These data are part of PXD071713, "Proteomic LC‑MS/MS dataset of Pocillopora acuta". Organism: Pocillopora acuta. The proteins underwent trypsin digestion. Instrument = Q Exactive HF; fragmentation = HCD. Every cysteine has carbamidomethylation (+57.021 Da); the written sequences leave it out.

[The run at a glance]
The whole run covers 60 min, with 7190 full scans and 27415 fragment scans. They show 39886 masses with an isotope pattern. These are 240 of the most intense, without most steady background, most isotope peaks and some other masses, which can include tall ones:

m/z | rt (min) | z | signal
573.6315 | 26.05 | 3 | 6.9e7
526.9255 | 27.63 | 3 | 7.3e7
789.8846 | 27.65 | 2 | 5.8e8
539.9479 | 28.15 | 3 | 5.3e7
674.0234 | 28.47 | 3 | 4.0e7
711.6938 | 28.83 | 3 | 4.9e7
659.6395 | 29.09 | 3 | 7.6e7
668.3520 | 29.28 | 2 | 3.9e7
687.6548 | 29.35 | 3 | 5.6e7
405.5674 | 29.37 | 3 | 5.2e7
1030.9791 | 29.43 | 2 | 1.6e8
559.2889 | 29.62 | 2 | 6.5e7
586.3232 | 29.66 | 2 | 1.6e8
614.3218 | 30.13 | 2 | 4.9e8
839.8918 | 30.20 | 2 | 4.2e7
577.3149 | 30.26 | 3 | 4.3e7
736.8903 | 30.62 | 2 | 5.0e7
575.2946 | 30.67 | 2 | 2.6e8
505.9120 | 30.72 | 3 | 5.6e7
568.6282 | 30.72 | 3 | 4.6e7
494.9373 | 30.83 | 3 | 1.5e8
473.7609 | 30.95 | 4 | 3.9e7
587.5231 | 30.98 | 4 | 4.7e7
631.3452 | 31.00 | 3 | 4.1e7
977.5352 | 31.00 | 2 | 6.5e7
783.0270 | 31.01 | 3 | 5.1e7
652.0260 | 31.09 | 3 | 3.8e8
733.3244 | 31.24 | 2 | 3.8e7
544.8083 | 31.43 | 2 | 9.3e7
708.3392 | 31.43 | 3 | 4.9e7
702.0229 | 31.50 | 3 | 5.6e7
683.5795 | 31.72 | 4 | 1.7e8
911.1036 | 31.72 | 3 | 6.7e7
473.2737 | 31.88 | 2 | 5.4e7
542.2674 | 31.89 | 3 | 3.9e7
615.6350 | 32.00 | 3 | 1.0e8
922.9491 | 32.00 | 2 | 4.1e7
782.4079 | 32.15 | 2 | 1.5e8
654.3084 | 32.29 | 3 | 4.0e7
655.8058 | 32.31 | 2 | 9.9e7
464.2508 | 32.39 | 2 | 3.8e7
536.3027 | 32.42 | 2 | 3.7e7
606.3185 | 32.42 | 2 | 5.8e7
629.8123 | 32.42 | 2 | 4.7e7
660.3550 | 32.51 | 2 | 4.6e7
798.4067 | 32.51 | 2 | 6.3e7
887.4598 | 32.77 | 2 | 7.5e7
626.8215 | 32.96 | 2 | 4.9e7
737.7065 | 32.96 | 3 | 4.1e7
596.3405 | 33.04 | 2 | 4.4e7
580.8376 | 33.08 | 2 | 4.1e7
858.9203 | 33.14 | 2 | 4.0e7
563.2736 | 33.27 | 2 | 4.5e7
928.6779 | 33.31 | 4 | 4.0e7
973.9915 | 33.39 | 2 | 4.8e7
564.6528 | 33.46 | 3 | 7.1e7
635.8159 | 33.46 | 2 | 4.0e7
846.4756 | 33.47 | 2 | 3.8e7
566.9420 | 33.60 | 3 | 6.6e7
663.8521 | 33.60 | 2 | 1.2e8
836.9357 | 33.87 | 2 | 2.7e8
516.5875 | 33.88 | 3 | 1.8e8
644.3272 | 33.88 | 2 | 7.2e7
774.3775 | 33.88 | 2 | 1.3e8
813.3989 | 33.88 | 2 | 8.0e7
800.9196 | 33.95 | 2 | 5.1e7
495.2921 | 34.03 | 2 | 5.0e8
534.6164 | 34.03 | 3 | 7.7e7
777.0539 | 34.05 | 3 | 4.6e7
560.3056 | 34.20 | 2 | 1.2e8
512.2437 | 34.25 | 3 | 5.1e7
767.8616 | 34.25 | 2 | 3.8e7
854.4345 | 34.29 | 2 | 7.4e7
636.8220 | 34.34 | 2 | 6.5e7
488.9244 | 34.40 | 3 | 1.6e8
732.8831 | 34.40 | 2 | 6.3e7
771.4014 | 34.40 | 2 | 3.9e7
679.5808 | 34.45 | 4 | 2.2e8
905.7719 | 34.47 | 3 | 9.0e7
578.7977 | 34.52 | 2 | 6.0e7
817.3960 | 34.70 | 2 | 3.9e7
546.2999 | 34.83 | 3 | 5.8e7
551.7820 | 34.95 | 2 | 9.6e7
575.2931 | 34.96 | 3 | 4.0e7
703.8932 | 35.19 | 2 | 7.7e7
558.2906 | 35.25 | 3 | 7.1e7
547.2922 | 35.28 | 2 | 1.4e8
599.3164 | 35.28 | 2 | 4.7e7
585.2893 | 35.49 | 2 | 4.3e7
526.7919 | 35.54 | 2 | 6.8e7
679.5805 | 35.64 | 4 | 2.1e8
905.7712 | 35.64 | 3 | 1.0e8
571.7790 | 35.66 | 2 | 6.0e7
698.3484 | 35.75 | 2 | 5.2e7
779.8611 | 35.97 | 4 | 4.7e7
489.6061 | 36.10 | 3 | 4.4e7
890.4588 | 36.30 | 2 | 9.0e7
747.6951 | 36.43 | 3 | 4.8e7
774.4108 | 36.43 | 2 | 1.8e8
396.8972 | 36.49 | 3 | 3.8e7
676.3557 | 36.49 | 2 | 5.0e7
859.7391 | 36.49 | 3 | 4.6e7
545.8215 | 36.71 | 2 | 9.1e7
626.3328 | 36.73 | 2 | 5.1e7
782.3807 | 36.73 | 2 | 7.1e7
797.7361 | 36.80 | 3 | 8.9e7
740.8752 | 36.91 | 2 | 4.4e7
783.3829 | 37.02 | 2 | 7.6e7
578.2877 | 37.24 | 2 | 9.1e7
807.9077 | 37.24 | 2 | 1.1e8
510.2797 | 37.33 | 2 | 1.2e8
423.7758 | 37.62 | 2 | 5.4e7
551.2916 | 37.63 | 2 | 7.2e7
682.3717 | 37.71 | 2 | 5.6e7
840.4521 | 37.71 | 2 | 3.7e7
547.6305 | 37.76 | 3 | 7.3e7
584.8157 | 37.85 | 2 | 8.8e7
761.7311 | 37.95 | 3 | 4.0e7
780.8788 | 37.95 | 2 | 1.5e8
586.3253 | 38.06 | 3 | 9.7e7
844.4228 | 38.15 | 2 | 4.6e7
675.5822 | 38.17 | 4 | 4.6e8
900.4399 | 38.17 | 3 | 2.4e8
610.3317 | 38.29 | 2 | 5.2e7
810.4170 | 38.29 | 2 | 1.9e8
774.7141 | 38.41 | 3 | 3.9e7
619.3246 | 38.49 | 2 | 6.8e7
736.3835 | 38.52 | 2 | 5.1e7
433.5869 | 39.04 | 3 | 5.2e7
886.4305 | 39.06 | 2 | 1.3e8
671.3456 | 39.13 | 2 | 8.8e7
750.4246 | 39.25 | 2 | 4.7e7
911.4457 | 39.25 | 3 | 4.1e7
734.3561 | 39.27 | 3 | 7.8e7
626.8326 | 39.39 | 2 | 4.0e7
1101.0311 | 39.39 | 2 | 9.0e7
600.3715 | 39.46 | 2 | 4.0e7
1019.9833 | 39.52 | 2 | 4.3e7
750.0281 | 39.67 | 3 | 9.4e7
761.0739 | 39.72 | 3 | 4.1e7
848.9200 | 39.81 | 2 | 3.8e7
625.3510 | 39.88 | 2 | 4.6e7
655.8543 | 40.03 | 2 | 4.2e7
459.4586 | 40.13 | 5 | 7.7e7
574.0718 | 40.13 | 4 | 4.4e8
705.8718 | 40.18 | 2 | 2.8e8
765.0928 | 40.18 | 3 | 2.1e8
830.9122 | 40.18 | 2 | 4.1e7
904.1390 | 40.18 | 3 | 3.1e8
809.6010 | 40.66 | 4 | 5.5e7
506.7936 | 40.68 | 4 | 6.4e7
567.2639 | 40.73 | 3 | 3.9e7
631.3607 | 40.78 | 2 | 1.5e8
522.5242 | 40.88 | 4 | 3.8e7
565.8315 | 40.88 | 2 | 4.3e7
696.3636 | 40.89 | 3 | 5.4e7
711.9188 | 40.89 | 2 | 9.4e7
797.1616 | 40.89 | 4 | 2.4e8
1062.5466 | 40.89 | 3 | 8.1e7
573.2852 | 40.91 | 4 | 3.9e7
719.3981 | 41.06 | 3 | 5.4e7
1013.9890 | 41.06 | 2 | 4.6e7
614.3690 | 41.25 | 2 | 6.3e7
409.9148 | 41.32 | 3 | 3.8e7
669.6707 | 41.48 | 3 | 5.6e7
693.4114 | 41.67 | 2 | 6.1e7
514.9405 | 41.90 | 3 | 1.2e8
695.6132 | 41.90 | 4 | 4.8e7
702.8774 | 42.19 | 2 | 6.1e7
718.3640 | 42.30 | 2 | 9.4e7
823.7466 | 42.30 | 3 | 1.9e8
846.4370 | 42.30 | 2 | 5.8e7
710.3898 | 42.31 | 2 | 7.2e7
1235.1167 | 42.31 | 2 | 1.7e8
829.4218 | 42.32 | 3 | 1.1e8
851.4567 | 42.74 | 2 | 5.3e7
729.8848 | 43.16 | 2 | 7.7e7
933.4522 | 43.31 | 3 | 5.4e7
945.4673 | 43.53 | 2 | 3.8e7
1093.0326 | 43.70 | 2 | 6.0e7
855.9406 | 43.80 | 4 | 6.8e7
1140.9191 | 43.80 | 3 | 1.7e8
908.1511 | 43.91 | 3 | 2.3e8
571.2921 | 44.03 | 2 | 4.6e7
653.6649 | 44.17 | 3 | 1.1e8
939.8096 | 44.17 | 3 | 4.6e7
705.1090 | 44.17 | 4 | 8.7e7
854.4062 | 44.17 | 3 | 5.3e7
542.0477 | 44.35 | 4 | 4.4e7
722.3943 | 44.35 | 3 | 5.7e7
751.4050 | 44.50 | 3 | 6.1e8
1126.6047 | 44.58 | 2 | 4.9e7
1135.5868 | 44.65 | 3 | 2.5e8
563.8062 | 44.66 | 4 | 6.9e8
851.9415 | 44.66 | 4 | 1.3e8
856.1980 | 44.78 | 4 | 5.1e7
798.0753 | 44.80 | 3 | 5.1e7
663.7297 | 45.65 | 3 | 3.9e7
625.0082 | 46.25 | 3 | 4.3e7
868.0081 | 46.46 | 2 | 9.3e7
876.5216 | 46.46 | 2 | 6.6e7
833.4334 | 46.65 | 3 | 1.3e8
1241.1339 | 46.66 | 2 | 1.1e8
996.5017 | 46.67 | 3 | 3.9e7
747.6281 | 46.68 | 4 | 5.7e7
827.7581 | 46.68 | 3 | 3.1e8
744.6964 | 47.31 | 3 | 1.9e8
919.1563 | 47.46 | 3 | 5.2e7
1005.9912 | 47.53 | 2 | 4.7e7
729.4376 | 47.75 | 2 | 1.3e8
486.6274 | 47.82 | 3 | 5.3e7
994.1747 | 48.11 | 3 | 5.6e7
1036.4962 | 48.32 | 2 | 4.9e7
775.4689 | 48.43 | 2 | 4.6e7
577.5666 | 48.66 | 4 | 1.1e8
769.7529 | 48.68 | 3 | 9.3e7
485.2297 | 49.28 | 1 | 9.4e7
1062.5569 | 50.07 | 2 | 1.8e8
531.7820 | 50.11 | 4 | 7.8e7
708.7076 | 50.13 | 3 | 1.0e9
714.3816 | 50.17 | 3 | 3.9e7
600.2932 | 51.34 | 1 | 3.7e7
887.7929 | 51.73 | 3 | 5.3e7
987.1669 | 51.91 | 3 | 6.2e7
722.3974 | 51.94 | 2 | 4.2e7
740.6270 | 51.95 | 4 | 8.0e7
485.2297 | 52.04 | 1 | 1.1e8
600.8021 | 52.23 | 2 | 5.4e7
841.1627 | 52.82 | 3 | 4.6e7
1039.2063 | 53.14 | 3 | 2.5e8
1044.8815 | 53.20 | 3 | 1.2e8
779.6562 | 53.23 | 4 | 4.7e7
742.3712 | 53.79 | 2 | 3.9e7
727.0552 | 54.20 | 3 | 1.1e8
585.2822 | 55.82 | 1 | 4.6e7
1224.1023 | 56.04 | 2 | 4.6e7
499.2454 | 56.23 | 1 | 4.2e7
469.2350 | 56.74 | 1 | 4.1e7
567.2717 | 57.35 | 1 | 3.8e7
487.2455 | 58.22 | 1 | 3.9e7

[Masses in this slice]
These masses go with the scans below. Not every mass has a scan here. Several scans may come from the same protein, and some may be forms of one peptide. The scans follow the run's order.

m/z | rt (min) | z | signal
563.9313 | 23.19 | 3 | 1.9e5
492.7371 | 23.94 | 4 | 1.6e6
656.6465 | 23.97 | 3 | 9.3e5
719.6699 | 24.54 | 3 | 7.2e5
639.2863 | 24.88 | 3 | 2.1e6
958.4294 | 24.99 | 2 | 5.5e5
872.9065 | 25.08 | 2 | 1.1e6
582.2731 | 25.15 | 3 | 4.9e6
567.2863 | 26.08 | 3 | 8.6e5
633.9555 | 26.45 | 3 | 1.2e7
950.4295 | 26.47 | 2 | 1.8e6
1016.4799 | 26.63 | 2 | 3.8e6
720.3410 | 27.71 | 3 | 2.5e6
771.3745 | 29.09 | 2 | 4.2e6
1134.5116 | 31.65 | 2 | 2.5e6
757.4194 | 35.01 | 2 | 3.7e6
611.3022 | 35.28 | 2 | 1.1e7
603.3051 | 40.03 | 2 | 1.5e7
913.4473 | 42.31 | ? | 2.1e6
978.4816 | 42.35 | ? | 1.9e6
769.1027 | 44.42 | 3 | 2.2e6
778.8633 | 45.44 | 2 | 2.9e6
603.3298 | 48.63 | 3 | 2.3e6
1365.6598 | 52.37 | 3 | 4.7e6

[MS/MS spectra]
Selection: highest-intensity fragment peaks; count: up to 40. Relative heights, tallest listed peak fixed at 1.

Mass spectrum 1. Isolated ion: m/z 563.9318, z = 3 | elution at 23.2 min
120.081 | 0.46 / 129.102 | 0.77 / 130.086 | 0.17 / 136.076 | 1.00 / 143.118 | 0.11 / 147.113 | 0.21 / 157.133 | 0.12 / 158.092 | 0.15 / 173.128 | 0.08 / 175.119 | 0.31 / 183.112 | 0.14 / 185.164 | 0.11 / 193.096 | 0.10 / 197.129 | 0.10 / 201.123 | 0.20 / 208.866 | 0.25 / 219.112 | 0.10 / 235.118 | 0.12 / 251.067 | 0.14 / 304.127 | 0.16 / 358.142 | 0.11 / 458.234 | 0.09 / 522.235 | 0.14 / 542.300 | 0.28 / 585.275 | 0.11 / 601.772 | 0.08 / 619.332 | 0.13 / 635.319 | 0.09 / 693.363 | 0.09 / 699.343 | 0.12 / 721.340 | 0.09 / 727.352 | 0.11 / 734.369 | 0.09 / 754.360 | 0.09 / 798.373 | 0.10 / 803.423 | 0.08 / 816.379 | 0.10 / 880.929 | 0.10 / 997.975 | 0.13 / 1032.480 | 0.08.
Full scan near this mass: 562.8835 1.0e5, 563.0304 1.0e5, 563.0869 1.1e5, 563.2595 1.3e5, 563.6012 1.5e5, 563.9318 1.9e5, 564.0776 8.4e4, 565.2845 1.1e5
Call: FQHSNIYYINGM[Oxidation]GK selected as M+2 (0.65) / FQHSN[Deamidated]IYYINGM[Oxidation]GK selected as M+1 (0.10) / another sequence or form (0.25)
Identified fragments for the leading candidate:
- 136.076: imm Y
- 129.102: y1-18
- 120.081: imm F
- 147.113: y1
- 130.086: y1-17
- 522.235: y5
- 727.352: b6
- 798.373: y7
- 458.234: y5-64
- 635.319: y6

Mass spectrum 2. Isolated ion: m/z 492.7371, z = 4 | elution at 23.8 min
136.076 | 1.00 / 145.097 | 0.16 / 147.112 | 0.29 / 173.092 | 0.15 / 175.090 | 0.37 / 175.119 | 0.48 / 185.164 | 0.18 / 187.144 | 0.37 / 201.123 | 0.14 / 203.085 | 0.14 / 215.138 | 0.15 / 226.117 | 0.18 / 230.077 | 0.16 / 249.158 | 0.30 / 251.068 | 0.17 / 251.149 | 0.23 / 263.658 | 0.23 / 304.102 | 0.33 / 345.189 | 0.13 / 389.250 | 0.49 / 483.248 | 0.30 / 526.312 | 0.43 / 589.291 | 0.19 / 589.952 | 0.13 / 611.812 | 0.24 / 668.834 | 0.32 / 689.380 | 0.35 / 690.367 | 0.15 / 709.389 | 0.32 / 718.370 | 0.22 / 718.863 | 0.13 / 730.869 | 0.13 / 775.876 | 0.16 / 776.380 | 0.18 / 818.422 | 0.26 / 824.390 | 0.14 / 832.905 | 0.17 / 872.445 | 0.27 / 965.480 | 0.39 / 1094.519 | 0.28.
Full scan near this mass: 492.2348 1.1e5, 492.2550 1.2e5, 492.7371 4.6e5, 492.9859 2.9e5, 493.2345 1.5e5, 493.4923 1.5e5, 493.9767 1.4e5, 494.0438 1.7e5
Call: MATNDVNKEFEYHTIR (0.99)
Identified fragments:
- 136.076: imm Y
- 389.250: y3
- 175.119: y1
- 526.312: y4
- 965.480: y7
- 187.144: internal TI-28
- 175.090: a2
- 689.380: y5
- 668.834: y10^2
- 483.248: y7^2
- 1094.519: y8
- 818.422: y6
- 611.812: y9^2
- 263.658: y4^2
- 718.370: y11^2
- 589.291: y14^3
- 776.380: y12^2 M+1
- 832.905: y13^2
- 775.876: y12^2
- 230.077: internal ND
- 145.097: internal AT-28
- 173.092: internal AT
- 215.138: internal TI
- 824.390: y13-17^2
- 203.085: b2
- 345.189: y5^2

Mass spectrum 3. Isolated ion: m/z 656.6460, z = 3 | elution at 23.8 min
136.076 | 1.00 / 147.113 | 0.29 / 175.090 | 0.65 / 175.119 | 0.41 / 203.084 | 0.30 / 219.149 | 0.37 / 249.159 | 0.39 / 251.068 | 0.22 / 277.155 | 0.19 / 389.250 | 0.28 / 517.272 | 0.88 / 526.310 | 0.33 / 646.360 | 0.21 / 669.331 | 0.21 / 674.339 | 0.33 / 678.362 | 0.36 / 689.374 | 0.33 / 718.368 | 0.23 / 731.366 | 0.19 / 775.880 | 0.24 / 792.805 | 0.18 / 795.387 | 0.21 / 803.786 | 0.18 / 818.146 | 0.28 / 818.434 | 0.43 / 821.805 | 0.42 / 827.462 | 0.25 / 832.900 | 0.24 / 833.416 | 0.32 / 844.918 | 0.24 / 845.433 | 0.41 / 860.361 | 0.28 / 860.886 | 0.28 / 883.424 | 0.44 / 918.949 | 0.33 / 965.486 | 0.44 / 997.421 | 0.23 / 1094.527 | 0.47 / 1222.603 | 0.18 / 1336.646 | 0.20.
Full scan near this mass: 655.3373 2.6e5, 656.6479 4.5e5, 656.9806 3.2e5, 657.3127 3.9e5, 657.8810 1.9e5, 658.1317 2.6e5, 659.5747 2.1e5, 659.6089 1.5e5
The same neutral mass as scan 2, at another charge and at about the same time. Recurring here: scan 2's y3, y4, y5, y7, y8, y11^2, y12^2 and y13^2.
Call: MATNDVNKEFEYHTIR (0.99)
Identified fragments:
- 136.076: imm Y
- 175.090: a2
- 1094.527: y8
- 965.486: y7
- 883.424: y14^2
- 175.119: y1
- 526.310: y4
- 689.374: y5
- 918.949: y15^2
- 203.084: b2
- 389.250: y3
- 832.900: y13^2
- 775.880: y12^2
- 718.368: y11^2
- 1336.646: y10
- 1222.603: y9

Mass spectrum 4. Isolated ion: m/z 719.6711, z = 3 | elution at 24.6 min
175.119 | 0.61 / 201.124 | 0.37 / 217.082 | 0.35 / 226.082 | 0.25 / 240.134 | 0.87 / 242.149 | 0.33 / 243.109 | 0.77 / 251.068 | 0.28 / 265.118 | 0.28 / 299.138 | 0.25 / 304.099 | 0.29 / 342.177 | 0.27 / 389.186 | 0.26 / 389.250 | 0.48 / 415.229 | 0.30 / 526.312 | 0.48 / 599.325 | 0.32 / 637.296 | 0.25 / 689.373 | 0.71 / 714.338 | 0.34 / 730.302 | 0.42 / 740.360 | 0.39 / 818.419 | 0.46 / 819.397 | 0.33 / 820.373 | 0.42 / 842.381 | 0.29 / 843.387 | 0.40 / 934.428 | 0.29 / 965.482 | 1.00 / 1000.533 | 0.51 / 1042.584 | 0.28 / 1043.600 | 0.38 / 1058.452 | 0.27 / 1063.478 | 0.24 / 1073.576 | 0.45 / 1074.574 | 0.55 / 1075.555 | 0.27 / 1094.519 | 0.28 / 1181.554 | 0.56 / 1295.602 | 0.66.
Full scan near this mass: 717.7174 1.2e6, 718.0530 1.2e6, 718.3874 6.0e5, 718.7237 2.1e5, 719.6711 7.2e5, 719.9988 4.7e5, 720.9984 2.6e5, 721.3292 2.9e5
Call: EKMATSDVNSEFEYHTIR (0.99)
Identified fragments:
- 965.482: y7
- 240.134: b2-18
- 689.373: y5
- 1295.602: y10
- 175.119: y1
- 1181.554: y9
- 389.250: y3
- 526.312: y4
- 818.419: y6
- 217.082: internal SE
- 1094.519: y8
- 389.186: b3
- 1063.478: b10

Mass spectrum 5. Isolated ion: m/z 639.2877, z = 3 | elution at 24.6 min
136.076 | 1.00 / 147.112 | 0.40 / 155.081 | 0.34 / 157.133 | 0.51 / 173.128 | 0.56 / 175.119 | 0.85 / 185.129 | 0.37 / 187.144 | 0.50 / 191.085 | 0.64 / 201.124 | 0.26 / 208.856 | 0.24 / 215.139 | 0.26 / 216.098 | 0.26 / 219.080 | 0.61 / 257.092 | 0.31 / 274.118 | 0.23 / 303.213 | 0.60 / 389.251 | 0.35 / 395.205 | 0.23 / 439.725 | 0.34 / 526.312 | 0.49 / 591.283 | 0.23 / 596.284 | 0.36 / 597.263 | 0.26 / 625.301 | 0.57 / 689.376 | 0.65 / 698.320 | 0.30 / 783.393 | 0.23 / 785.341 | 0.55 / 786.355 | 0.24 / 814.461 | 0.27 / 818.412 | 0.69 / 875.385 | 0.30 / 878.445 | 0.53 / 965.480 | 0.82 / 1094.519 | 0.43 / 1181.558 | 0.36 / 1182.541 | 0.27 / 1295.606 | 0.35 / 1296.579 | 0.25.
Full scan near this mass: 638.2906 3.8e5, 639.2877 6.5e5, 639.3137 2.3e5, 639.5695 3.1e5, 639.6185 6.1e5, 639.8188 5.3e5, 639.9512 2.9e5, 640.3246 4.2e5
Relative to scan 4, the neutral mass is about 241.15 Da lighter. The peaks in common include scan 4's y3, y4, y5, y6, y7, y8, y9 and y10.
Call: M[Oxidation]ATSDVNSEFEYHTIR (0.99)
Identified fragments:
- 136.076: imm Y
- 175.119: y1
- 965.480: y7
- 818.412: y6
- 689.376: y5
- 191.085: a2
- 219.080: b2
- 187.144: internal TI-28
- 526.312: y4
- 1094.519: y8
- 1181.558: y9
- 1295.606: y10
- 389.251: y3
- 155.081: b2-64
- 215.139: internal TI
- 591.283: y9^2

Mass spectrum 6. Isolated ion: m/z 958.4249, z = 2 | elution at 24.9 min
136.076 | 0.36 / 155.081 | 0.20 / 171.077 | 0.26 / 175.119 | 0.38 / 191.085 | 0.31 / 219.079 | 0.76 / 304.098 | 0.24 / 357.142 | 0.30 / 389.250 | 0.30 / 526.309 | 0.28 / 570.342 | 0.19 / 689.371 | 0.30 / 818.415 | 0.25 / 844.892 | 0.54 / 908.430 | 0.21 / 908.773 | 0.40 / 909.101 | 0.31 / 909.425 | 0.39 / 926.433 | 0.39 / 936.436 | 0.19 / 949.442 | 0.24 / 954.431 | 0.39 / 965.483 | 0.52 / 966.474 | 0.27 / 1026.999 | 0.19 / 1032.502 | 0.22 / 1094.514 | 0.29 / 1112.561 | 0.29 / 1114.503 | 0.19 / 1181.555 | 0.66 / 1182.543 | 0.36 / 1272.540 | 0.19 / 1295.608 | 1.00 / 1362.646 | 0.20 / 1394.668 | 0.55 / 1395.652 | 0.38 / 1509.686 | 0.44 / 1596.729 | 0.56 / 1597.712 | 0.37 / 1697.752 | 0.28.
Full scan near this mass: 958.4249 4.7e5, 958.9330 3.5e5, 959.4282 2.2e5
Same neutral mass as scan 5, at another charge and at about the same time. The peaks in common include scan 5's y3, y4, y5, y6, y7, y8, y9 and y10.
Call: M[Oxidation]ATSDVNSEFEYHTIR (0.99)
Identified fragments:
- 1295.608: y10
- 219.079: b2
- 1181.555: y9
- 1596.729: y13
- 1394.668: y11
- 965.483: y7
- 1509.686: y12
- 926.433: p-64^2
- 175.119: y1
- 136.076: imm Y
- 191.085: a2
- 389.250: y3
- 689.371: y5
- 1094.514: y8
- 526.309: y4
- 818.415: y6
- 155.081: b2-64

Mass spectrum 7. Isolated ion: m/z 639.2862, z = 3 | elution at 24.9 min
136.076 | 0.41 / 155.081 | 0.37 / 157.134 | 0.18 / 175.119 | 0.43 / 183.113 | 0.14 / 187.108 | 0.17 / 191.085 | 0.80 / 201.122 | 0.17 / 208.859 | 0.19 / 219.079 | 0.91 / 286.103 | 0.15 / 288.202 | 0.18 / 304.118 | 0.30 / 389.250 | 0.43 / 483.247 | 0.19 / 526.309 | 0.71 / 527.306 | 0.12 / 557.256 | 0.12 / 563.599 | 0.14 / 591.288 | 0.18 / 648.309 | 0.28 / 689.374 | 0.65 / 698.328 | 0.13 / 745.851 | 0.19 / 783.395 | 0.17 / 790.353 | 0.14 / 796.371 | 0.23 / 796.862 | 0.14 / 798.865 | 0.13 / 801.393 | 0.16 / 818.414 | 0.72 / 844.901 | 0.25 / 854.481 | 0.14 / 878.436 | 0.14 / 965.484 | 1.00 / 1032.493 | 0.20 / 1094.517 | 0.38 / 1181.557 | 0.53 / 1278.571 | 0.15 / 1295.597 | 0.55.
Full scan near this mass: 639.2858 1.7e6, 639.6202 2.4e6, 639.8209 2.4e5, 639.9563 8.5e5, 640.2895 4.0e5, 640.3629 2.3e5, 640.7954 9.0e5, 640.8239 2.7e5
The same neutral mass as scan 6, at another charge and at about the same time. Shared peaks include scan 6's y3, y4, y5, y6, y7, y8, y9 and y10.
Call: M[Oxidation]ATSDVNSEFEYHTIR (0.99)
Identified fragments:
- 965.484: y7
- 219.079: b2
- 191.085: a2
- 818.414: y6
- 526.309: y4
- 689.374: y5
- 1295.597: y10
- 1181.557: y9
- 389.250: y3
- 175.119: y1
- 136.076: imm Y
- 1094.517: y8
- 155.081: b2-64
- 648.309: y10^2
- 483.247: y7^2
- 591.288: y9^2
- 288.202: y2
- 801.393: y6-17
- 1278.571: y10-17
- 790.353: y13-17^2
- 798.865: y13^2
- 557.256: b6-64

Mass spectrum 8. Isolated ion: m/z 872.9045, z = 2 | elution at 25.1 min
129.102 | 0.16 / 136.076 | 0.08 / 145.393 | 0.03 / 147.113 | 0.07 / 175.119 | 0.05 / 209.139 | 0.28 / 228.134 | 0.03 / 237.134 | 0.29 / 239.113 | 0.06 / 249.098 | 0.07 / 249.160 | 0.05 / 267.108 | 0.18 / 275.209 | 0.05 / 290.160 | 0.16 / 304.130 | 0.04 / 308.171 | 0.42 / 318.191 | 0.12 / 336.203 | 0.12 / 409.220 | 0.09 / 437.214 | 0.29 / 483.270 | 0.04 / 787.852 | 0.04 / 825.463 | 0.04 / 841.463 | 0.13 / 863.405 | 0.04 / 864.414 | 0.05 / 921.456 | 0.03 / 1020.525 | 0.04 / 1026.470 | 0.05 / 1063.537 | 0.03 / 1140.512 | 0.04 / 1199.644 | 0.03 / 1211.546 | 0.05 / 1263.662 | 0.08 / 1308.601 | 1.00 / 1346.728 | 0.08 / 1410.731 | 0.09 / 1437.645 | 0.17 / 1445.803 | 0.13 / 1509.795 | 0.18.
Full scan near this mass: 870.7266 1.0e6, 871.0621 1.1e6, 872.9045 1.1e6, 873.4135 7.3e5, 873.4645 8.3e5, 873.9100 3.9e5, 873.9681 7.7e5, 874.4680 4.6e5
Call: GLHEPANYYQAYYR (0.98)
Identified fragments:
- 1308.601: y10
- 308.171: b3
- 437.214: b4
- 267.108: internal HE
- 1437.645: y11
- 290.160: b3-18
- 409.220: a4
- 136.076: imm Y
- 249.098: internal HE-18
- 239.113: internal HE-28
- 175.119: y1
- 1211.546: y9
- 1026.470: y7
- 863.405: y6
- 1140.512: y8
- 787.852: y12^2
Probably mixed in: HVVFGSVVEGM[Oxidation]DVVKK (2+), giving y1 147.113, b2 237.134, y2 275.209, b3 336.203, b4 483.270, b8 825.463, y12 1263.662, y13 1410.731, y14 1509.795

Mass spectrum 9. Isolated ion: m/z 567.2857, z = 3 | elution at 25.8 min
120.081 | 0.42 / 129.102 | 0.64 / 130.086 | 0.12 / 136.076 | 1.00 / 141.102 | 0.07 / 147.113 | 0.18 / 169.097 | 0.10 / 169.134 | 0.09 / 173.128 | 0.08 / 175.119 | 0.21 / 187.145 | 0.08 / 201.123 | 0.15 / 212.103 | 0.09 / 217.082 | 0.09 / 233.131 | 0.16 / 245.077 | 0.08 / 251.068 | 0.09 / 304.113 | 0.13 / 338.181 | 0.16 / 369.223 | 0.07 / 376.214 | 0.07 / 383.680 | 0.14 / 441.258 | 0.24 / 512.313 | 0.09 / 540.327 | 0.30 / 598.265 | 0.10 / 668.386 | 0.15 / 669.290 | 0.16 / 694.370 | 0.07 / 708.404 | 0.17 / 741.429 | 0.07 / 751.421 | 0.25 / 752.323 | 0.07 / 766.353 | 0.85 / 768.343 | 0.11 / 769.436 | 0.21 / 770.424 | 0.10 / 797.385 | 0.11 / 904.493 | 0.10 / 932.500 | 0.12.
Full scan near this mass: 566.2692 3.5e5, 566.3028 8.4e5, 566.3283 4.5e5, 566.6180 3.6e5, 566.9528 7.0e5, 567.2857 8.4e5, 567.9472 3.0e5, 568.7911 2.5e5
Call: RGNIVQTYPAMEYR selected as M+2 (0.99)
Identified fragments:
- 136.076: imm Y
- 766.353: y6
- 540.327: b5
- 751.421: b7-18
- 441.258: b4
- 175.119: y1
- 769.436: b7
- 338.181: y2
- 669.290: y5
- 668.386: b6
- 383.680: y6^2
- 932.500: b8
- 598.265: y4
- 169.097: internal PA
- 904.493: a8
- 141.102: internal PA-28
- 376.214: b7-18^2

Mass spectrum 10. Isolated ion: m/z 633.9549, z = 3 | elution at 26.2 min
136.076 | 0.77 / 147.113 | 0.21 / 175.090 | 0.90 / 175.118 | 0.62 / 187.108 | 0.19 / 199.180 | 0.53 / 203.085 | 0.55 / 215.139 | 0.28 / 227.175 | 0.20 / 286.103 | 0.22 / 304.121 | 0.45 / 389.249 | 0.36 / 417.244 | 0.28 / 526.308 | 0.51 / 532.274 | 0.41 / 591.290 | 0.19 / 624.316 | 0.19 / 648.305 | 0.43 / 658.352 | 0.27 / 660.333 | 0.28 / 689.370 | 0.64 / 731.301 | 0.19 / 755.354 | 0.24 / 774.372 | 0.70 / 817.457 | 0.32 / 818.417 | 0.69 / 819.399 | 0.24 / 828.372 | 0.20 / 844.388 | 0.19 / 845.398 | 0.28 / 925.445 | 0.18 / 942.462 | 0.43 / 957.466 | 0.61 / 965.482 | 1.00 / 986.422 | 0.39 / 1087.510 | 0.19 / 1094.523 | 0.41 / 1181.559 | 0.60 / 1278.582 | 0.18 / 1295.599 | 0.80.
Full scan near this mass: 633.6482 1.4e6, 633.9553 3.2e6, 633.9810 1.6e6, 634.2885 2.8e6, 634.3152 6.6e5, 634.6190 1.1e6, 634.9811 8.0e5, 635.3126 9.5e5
Against scan 6, the neutral mass is about 15.99 Da lighter. The peaks in common include scan 6's y3, y4, y5, y6, y7, y8, y9 and y10. Shifted by that mass: that scan's b2 to 203.085.
Call: MATSDVNSEFEYHTIR (0.99)
Identified fragments:
- 965.482: y7
- 175.090: a2
- 1295.599: y10
- 136.076: imm Y
- 818.417: y6
- 689.370: y5
- 175.118: y1
- 1181.559: y9
- 203.085: b2
- 526.308: y4
- 648.305: y10^2
- 1094.523: y8
- 389.249: y3
- 215.139: internal TI
- 755.354: y12^2
- 591.290: y9^2
- 1278.582: y10-17
Probably mixed in: ILYSHLDDPANQDIER (3+), giving b2 227.175, y3 417.244, y4 532.274, y5 660.333, y6 774.372, y8 942.462, b8 957.466

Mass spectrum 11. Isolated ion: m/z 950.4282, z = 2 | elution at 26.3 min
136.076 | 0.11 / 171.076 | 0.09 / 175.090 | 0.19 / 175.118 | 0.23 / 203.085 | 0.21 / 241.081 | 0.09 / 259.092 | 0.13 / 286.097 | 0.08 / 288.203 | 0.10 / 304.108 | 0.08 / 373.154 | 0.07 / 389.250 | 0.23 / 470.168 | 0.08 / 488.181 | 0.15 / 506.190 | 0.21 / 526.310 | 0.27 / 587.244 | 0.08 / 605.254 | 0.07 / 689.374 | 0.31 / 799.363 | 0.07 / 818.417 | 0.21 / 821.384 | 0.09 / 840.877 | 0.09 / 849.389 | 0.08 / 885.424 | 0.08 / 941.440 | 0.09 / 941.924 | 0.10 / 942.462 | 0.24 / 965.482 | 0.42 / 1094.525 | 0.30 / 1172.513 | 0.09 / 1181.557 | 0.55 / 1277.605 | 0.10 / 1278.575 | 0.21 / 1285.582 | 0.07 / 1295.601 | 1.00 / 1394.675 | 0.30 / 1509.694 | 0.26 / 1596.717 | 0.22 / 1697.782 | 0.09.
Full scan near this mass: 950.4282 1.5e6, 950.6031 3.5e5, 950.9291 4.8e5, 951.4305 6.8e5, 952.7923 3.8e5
Same neutral mass as scan 10, at another charge and at about the same time. Recurring here: that scan's y3, y4, y5, y6, y7, y8, y9 and y10.
Call: MATSDVNSEFEYHTIR (0.99)
Identified fragments:
- 1295.601: y10
- 1181.557: y9
- 965.482: y7
- 689.374: y5
- 1394.675: y11
- 1094.525: y8
- 526.310: y4
- 1509.694: y12
- 389.250: y3
- 175.118: y1
- 1596.717: y13
- 1278.575: y10-17
- 818.417: y6
- 506.190: b5
- 203.085: b2
- 175.090: a2
- 488.181: b5-18
- 136.076: imm Y
- 941.924: p-17^2
- 288.203: y2
- 1697.782: y14
- 840.877: y14-17^2
- 849.389: y14^2
- 587.244: b6-18
- 605.254: b6
- 373.154: b4-18

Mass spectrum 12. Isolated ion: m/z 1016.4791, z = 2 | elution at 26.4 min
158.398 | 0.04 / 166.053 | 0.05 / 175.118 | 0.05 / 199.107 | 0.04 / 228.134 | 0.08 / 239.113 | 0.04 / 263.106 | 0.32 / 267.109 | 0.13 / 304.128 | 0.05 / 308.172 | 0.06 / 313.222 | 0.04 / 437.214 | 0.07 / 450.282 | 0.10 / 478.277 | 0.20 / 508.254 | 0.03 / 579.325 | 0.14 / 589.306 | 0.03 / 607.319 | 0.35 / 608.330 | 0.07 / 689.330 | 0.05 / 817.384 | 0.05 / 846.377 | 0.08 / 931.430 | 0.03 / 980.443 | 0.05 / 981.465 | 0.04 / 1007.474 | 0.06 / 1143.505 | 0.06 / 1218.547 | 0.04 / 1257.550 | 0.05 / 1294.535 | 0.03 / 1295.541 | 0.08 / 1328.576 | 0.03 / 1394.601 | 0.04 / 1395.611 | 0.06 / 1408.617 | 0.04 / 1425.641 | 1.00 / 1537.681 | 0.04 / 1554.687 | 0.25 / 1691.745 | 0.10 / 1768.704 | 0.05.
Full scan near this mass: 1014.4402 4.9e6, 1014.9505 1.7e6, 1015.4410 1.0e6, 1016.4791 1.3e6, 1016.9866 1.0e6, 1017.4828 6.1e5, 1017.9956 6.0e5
Call: unknown

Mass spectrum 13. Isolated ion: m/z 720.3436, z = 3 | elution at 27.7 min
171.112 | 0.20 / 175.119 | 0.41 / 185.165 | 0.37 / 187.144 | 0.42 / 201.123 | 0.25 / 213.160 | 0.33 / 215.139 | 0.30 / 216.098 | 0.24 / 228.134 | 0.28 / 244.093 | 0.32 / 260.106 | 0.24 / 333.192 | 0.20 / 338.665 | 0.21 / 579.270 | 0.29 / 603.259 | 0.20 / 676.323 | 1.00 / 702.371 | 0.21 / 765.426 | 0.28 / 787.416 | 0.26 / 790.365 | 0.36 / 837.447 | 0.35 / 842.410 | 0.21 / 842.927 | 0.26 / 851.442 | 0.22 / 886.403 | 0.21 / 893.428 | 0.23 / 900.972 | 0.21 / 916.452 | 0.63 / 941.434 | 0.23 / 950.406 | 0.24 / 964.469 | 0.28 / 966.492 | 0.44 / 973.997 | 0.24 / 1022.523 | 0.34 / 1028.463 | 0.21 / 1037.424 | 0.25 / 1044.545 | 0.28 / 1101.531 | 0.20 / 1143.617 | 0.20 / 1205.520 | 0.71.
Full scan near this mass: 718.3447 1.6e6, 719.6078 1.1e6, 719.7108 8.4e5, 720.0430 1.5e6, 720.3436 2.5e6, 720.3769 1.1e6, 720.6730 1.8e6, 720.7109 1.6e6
Call: TLQAQLNNAPASCNPPCFR (0.90)
Identified fragments:
- 676.323: y5
- 1205.520: y10
- 187.144: a2
- 175.119: y1
- 790.365: y6
- 215.139: b2
- 579.270: y4
- 1037.424: y8
- 338.665: y5^2
- 603.259: y10^2
Probably mixed in: LGGEVQTTEVVKGPEGSGVWK (3+), giving b2 171.112, b3 228.134, y2 333.192, y9 916.452, y10 1044.545, y11 1143.617

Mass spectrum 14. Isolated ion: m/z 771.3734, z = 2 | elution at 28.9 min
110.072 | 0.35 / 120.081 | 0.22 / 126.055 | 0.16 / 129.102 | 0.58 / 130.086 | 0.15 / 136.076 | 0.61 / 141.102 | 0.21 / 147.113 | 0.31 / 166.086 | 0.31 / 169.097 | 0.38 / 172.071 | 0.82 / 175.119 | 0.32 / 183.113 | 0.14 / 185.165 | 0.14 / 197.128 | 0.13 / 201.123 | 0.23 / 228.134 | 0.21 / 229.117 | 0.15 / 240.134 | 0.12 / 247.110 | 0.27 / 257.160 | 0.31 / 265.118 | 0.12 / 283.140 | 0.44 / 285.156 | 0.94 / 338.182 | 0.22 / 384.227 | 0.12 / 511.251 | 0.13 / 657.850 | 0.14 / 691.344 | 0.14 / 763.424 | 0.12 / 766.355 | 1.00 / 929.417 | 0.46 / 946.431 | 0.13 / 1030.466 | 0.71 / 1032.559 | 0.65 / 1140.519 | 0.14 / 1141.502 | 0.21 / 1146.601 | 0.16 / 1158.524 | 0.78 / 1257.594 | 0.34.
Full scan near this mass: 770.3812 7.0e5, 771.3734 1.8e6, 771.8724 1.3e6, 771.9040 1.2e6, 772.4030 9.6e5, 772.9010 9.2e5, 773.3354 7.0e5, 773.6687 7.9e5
Call: GNIVQTYPAMEYR (0.99)
Identified fragments:
- 766.355: y6
- 285.156: b3
- 172.071: b2
- 1158.524: y9
- 1030.466: y8
- 136.076: imm Y
- 929.417: y7
- 169.097: internal PA
- 1257.594: y10
- 175.119: y1
- 257.160: a3
- 247.110: internal TY-18
- 338.182: y2
- 141.102: internal PA-28
- 228.134: internal NI
- 1141.502: y9-17
- 1140.519: y9-18
- 384.227: b4
- 265.118: internal TY

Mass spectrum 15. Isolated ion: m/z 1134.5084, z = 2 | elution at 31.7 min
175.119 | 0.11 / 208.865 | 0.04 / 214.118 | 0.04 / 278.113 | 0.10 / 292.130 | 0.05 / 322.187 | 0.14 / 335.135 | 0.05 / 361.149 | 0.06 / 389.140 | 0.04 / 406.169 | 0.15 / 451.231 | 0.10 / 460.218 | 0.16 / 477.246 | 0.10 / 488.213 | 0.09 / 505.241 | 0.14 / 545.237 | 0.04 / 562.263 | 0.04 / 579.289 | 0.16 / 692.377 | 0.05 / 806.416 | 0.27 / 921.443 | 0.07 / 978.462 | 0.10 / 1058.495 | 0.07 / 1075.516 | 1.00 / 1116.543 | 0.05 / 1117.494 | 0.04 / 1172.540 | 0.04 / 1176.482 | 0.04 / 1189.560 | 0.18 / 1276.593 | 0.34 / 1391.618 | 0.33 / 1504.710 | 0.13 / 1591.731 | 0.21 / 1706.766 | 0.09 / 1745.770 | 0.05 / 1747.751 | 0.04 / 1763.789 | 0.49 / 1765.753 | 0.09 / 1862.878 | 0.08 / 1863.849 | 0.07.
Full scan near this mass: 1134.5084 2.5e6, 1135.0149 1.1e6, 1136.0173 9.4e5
Call: AGYNVGDSLDSNPGDNIQEFR (0.99)
Identified fragments:
- 1075.516: y9
- 1763.789: y16
- 1276.593: y11
- 1391.618: y12
- 806.416: y6
- 1591.731: y14
- 1189.560: y10
- 579.289: y4
- 406.169: b4
- 505.241: b5
- 322.187: y2
- 1504.710: y13
- 175.119: y1
- 477.246: a5
- 278.113: internal YN
- 978.462: y8
- 451.231: y3
- 1706.766: y15
- 488.213: b5-17
- 1058.495: y9-17
- 921.443: y7
- 335.135: internal GYN
- 292.130: b3
- 1745.770: y16-18
- 692.377: y5
- 562.263: b6
- 214.118: internal NV
- 1176.482: b12-17
- 1172.540: y10-17
- 545.237: b6-17

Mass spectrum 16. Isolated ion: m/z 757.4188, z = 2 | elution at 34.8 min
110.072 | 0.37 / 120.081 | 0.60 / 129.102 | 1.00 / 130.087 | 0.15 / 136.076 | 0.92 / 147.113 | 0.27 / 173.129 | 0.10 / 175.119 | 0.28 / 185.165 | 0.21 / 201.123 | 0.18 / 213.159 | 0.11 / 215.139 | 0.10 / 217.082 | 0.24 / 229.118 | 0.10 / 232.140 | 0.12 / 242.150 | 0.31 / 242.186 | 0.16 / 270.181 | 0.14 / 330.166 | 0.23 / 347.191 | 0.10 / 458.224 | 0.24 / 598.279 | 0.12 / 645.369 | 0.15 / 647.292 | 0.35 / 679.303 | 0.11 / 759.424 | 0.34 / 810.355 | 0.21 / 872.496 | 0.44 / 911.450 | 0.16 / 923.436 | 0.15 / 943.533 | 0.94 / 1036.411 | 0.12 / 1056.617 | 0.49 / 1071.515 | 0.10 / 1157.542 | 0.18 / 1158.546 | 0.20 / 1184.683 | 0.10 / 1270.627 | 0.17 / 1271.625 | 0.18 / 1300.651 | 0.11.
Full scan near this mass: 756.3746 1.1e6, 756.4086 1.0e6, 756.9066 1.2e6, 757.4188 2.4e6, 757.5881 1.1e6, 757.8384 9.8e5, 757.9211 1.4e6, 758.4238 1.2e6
Call: TDLQIALNTAQLGR (0.99)
Identified fragments:
- 943.533: y9
- 1056.617: y10
- 872.496: y8
- 175.119: y1
- 217.082: b2
- 458.224: b4
- 330.166: b3
- 645.369: y6
- 232.140: y2
- 1184.683: y11

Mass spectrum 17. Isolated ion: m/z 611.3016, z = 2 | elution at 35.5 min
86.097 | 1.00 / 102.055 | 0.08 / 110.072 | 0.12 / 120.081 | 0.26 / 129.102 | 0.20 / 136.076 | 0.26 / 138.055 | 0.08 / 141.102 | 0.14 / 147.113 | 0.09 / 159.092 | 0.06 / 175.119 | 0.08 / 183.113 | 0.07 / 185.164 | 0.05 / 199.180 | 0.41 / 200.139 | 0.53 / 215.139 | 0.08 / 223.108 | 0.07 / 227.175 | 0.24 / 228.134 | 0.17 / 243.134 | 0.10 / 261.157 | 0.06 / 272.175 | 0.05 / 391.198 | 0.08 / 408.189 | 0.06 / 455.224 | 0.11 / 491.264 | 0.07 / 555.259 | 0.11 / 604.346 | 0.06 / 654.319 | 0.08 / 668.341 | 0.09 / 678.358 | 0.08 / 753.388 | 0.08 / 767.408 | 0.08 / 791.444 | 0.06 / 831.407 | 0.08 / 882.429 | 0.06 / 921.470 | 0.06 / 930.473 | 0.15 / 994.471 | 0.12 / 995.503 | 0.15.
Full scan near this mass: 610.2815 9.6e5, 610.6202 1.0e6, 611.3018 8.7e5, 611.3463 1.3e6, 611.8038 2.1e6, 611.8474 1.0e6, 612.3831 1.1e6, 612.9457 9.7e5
Call: NIYYIFGM[Oxidation]GK (0.99)
Identified fragments:
- 86.097: imm L/I
- 200.139: a2
- 136.076: imm Y
- 120.081: imm F
- 129.102: y1-18
- 228.134: b2
- 930.473: y8-64
- 994.471: y8
- 555.259: y5
- 668.341: y6
- 147.113: y1
- 391.198: b3
- 767.408: y7-64
- 831.407: y7
- 491.264: y5-64
- 408.189: y4
- 604.346: y6-64

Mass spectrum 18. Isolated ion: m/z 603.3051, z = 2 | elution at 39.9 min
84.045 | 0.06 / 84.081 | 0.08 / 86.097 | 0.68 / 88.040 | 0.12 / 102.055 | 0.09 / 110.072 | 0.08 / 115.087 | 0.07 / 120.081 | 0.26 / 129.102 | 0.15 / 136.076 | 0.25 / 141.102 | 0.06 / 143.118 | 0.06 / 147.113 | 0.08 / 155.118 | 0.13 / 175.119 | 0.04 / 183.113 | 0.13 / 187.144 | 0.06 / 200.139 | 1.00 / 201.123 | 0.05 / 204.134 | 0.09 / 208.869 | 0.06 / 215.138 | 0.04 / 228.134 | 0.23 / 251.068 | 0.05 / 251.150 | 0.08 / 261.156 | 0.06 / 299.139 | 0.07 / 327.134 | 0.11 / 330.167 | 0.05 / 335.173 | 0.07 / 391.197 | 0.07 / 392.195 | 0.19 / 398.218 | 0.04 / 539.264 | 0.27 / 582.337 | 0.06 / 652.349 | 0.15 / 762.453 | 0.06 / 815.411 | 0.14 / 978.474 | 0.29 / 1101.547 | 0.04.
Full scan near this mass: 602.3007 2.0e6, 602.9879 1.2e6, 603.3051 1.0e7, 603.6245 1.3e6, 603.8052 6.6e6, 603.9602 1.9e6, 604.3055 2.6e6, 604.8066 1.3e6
Compared with scan 17, the neutral mass is about 15.99 Da lighter. Shared peaks include that scan's b2, b3 and y1. Shifted by that mass: that scan's y4 to 392.195, y5 to 539.264, y6 to 652.349, y7 to 815.411, y8 to 978.474.
Call: NIYYIFGMGK (0.99)
Identified fragments:
- 200.139: a2
- 86.097: imm L/I
- 978.474: y8
- 539.264: y5
- 120.081: imm F
- 136.076: imm Y
- 228.134: b2
- 392.195: y4
- 129.102: y1-18
- 652.349: y6
- 815.411: y7
- 327.134: internal YY
- 204.134: y2
- 84.081: imm K-17
- 147.113: y1
- 391.197: b3
- 335.173: y3
- 299.139: internal YY-28

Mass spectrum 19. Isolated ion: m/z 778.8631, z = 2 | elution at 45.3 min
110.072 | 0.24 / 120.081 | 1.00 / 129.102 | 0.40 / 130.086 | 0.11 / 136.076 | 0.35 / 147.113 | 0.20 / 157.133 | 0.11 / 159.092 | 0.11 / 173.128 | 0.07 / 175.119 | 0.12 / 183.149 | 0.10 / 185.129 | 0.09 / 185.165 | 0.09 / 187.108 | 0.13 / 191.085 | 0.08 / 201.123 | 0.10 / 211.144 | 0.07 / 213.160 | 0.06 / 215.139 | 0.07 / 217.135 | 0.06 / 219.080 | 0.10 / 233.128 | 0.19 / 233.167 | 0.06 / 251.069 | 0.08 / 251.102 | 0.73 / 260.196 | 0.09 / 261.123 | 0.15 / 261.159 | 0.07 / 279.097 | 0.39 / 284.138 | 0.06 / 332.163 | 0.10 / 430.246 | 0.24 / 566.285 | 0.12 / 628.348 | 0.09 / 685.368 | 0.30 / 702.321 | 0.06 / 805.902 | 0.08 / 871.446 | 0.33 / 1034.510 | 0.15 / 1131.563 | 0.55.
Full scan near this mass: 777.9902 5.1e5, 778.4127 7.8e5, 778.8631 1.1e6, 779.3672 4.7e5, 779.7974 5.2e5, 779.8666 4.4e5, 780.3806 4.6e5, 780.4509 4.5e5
Call: DYFPYWGPTPWK (0.99)
Identified fragments:
- 120.081: imm F
- 251.102: a2
- 1131.563: y9
- 129.102: y1-18
- 279.097: b2
- 136.076: imm Y
- 871.446: y7
- 685.368: y6
- 430.246: y3
- 147.113: y1
- 233.128: internal PY-28
- 1034.510: y8
- 261.123: internal PY
- 566.285: y9^2
- 159.092: imm W
- 130.086: y1-17
- 628.348: y5
- 284.138: internal PW
- 702.321: internal PYWGPT

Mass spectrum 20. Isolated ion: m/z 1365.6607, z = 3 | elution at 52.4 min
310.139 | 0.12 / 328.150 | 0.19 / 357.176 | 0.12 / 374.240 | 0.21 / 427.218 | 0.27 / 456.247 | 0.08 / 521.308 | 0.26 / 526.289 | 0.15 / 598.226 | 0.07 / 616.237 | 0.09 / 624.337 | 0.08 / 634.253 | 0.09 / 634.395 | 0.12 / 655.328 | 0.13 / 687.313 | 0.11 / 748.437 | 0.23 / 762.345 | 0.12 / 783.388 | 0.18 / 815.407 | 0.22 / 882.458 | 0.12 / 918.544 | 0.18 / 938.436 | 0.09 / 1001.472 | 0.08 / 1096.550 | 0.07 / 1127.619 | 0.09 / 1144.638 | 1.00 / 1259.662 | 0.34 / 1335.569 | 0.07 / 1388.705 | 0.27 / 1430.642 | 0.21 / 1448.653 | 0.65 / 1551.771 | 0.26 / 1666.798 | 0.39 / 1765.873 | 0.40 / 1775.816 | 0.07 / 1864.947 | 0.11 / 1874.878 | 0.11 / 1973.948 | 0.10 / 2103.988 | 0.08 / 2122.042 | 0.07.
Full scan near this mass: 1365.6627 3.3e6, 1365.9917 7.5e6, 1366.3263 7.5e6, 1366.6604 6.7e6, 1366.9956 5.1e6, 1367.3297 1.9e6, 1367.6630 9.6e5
Call: unknown

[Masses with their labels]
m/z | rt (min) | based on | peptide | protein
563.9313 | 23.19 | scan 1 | FQHSNIYYINGM[Oxidation]GK selected as M+2 (uncertain) | Protein DD3-3 (A0A3M6V6G1), if the peptide is right
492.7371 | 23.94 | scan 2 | MATNDVNKEFEYHTIR | Protein DD3-3 (A0A3M6V6G1)
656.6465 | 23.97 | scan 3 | MATNDVNKEFEYHTIR | Protein DD3-3 (A0A3M6V6G1)
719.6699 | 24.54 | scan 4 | EKMATSDVNSEFEYHTIR | Protein DD3-3 (A0A3M6V6G1)
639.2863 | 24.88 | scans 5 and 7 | M[Oxidation]ATSDVNSEFEYHTIR | Protein DD3-3 (A0A3M6V6G1)
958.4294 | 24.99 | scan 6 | M[Oxidation]ATSDVNSEFEYHTIR | Protein DD3-3 (A0A3M6V6G1)
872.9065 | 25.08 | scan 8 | GLHEPANYYQAYYR | Protein DD3-3 (A0A3M6V6G1)
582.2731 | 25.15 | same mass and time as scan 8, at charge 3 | GLHEPANYYQAYYR | Protein DD3-3 (A0A3M6V6G1)
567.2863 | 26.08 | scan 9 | RGNIVQTYPAMEYR selected as M+2 | Protein DD3-3 (A0A3M6V6G1)
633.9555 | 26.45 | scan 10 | MATSDVNSEFEYHTIR | Protein DD3-3 (A0A3M6V6G1)
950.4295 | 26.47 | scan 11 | MATSDVNSEFEYHTIR | Protein DD3-3 (A0A3M6V6G1)
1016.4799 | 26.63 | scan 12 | unlabelled | -
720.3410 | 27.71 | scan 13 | TLQAQLNNAPASCNPPCFR | Protein DD3-3 (A0A3M6V6G1)
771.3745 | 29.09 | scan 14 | GNIVQTYPAMEYR | Protein DD3-3 (A0A3M6V6G1)
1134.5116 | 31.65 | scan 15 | AGYNVGDSLDSNPGDNIQEFR | Protein DD3-3 (A0A3M6V6G1)
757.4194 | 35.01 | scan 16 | TDLQIALNTAQLGR | Protein DD3-3 (A0A3M6V6G1)
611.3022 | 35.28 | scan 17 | NIYYIFGM[Oxidation]GK | Protein DD3-3 (A0A3M6V6G1)
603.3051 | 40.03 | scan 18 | NIYYIFGMGK | Protein DD3-3 (A0A3M6V6G1)
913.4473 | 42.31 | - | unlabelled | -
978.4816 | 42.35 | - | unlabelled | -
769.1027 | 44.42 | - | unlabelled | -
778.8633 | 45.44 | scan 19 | DYFPYWGPTPWK | Protein DD3-3 (A0A3M6V6G1)
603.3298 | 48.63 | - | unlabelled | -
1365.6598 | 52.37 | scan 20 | unlabelled | -

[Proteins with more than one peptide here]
- Scans 2, 3, 4, 5, 6, 7, 8, 9, 10, 11, 13, 14, 15, 16, 17, 18 and 19: 11 peptides of Protein DD3-3 (pdam_00003549, A0A3M6V6G1, Pocillopora damicornis). These scans cover residues 196-209, 400-420, 475-490, 515-528, 604-617, 753-771, 1586-1603, 1682-1693 and 1921-1930 of its 2083 residues. Scan 1 may belong here too.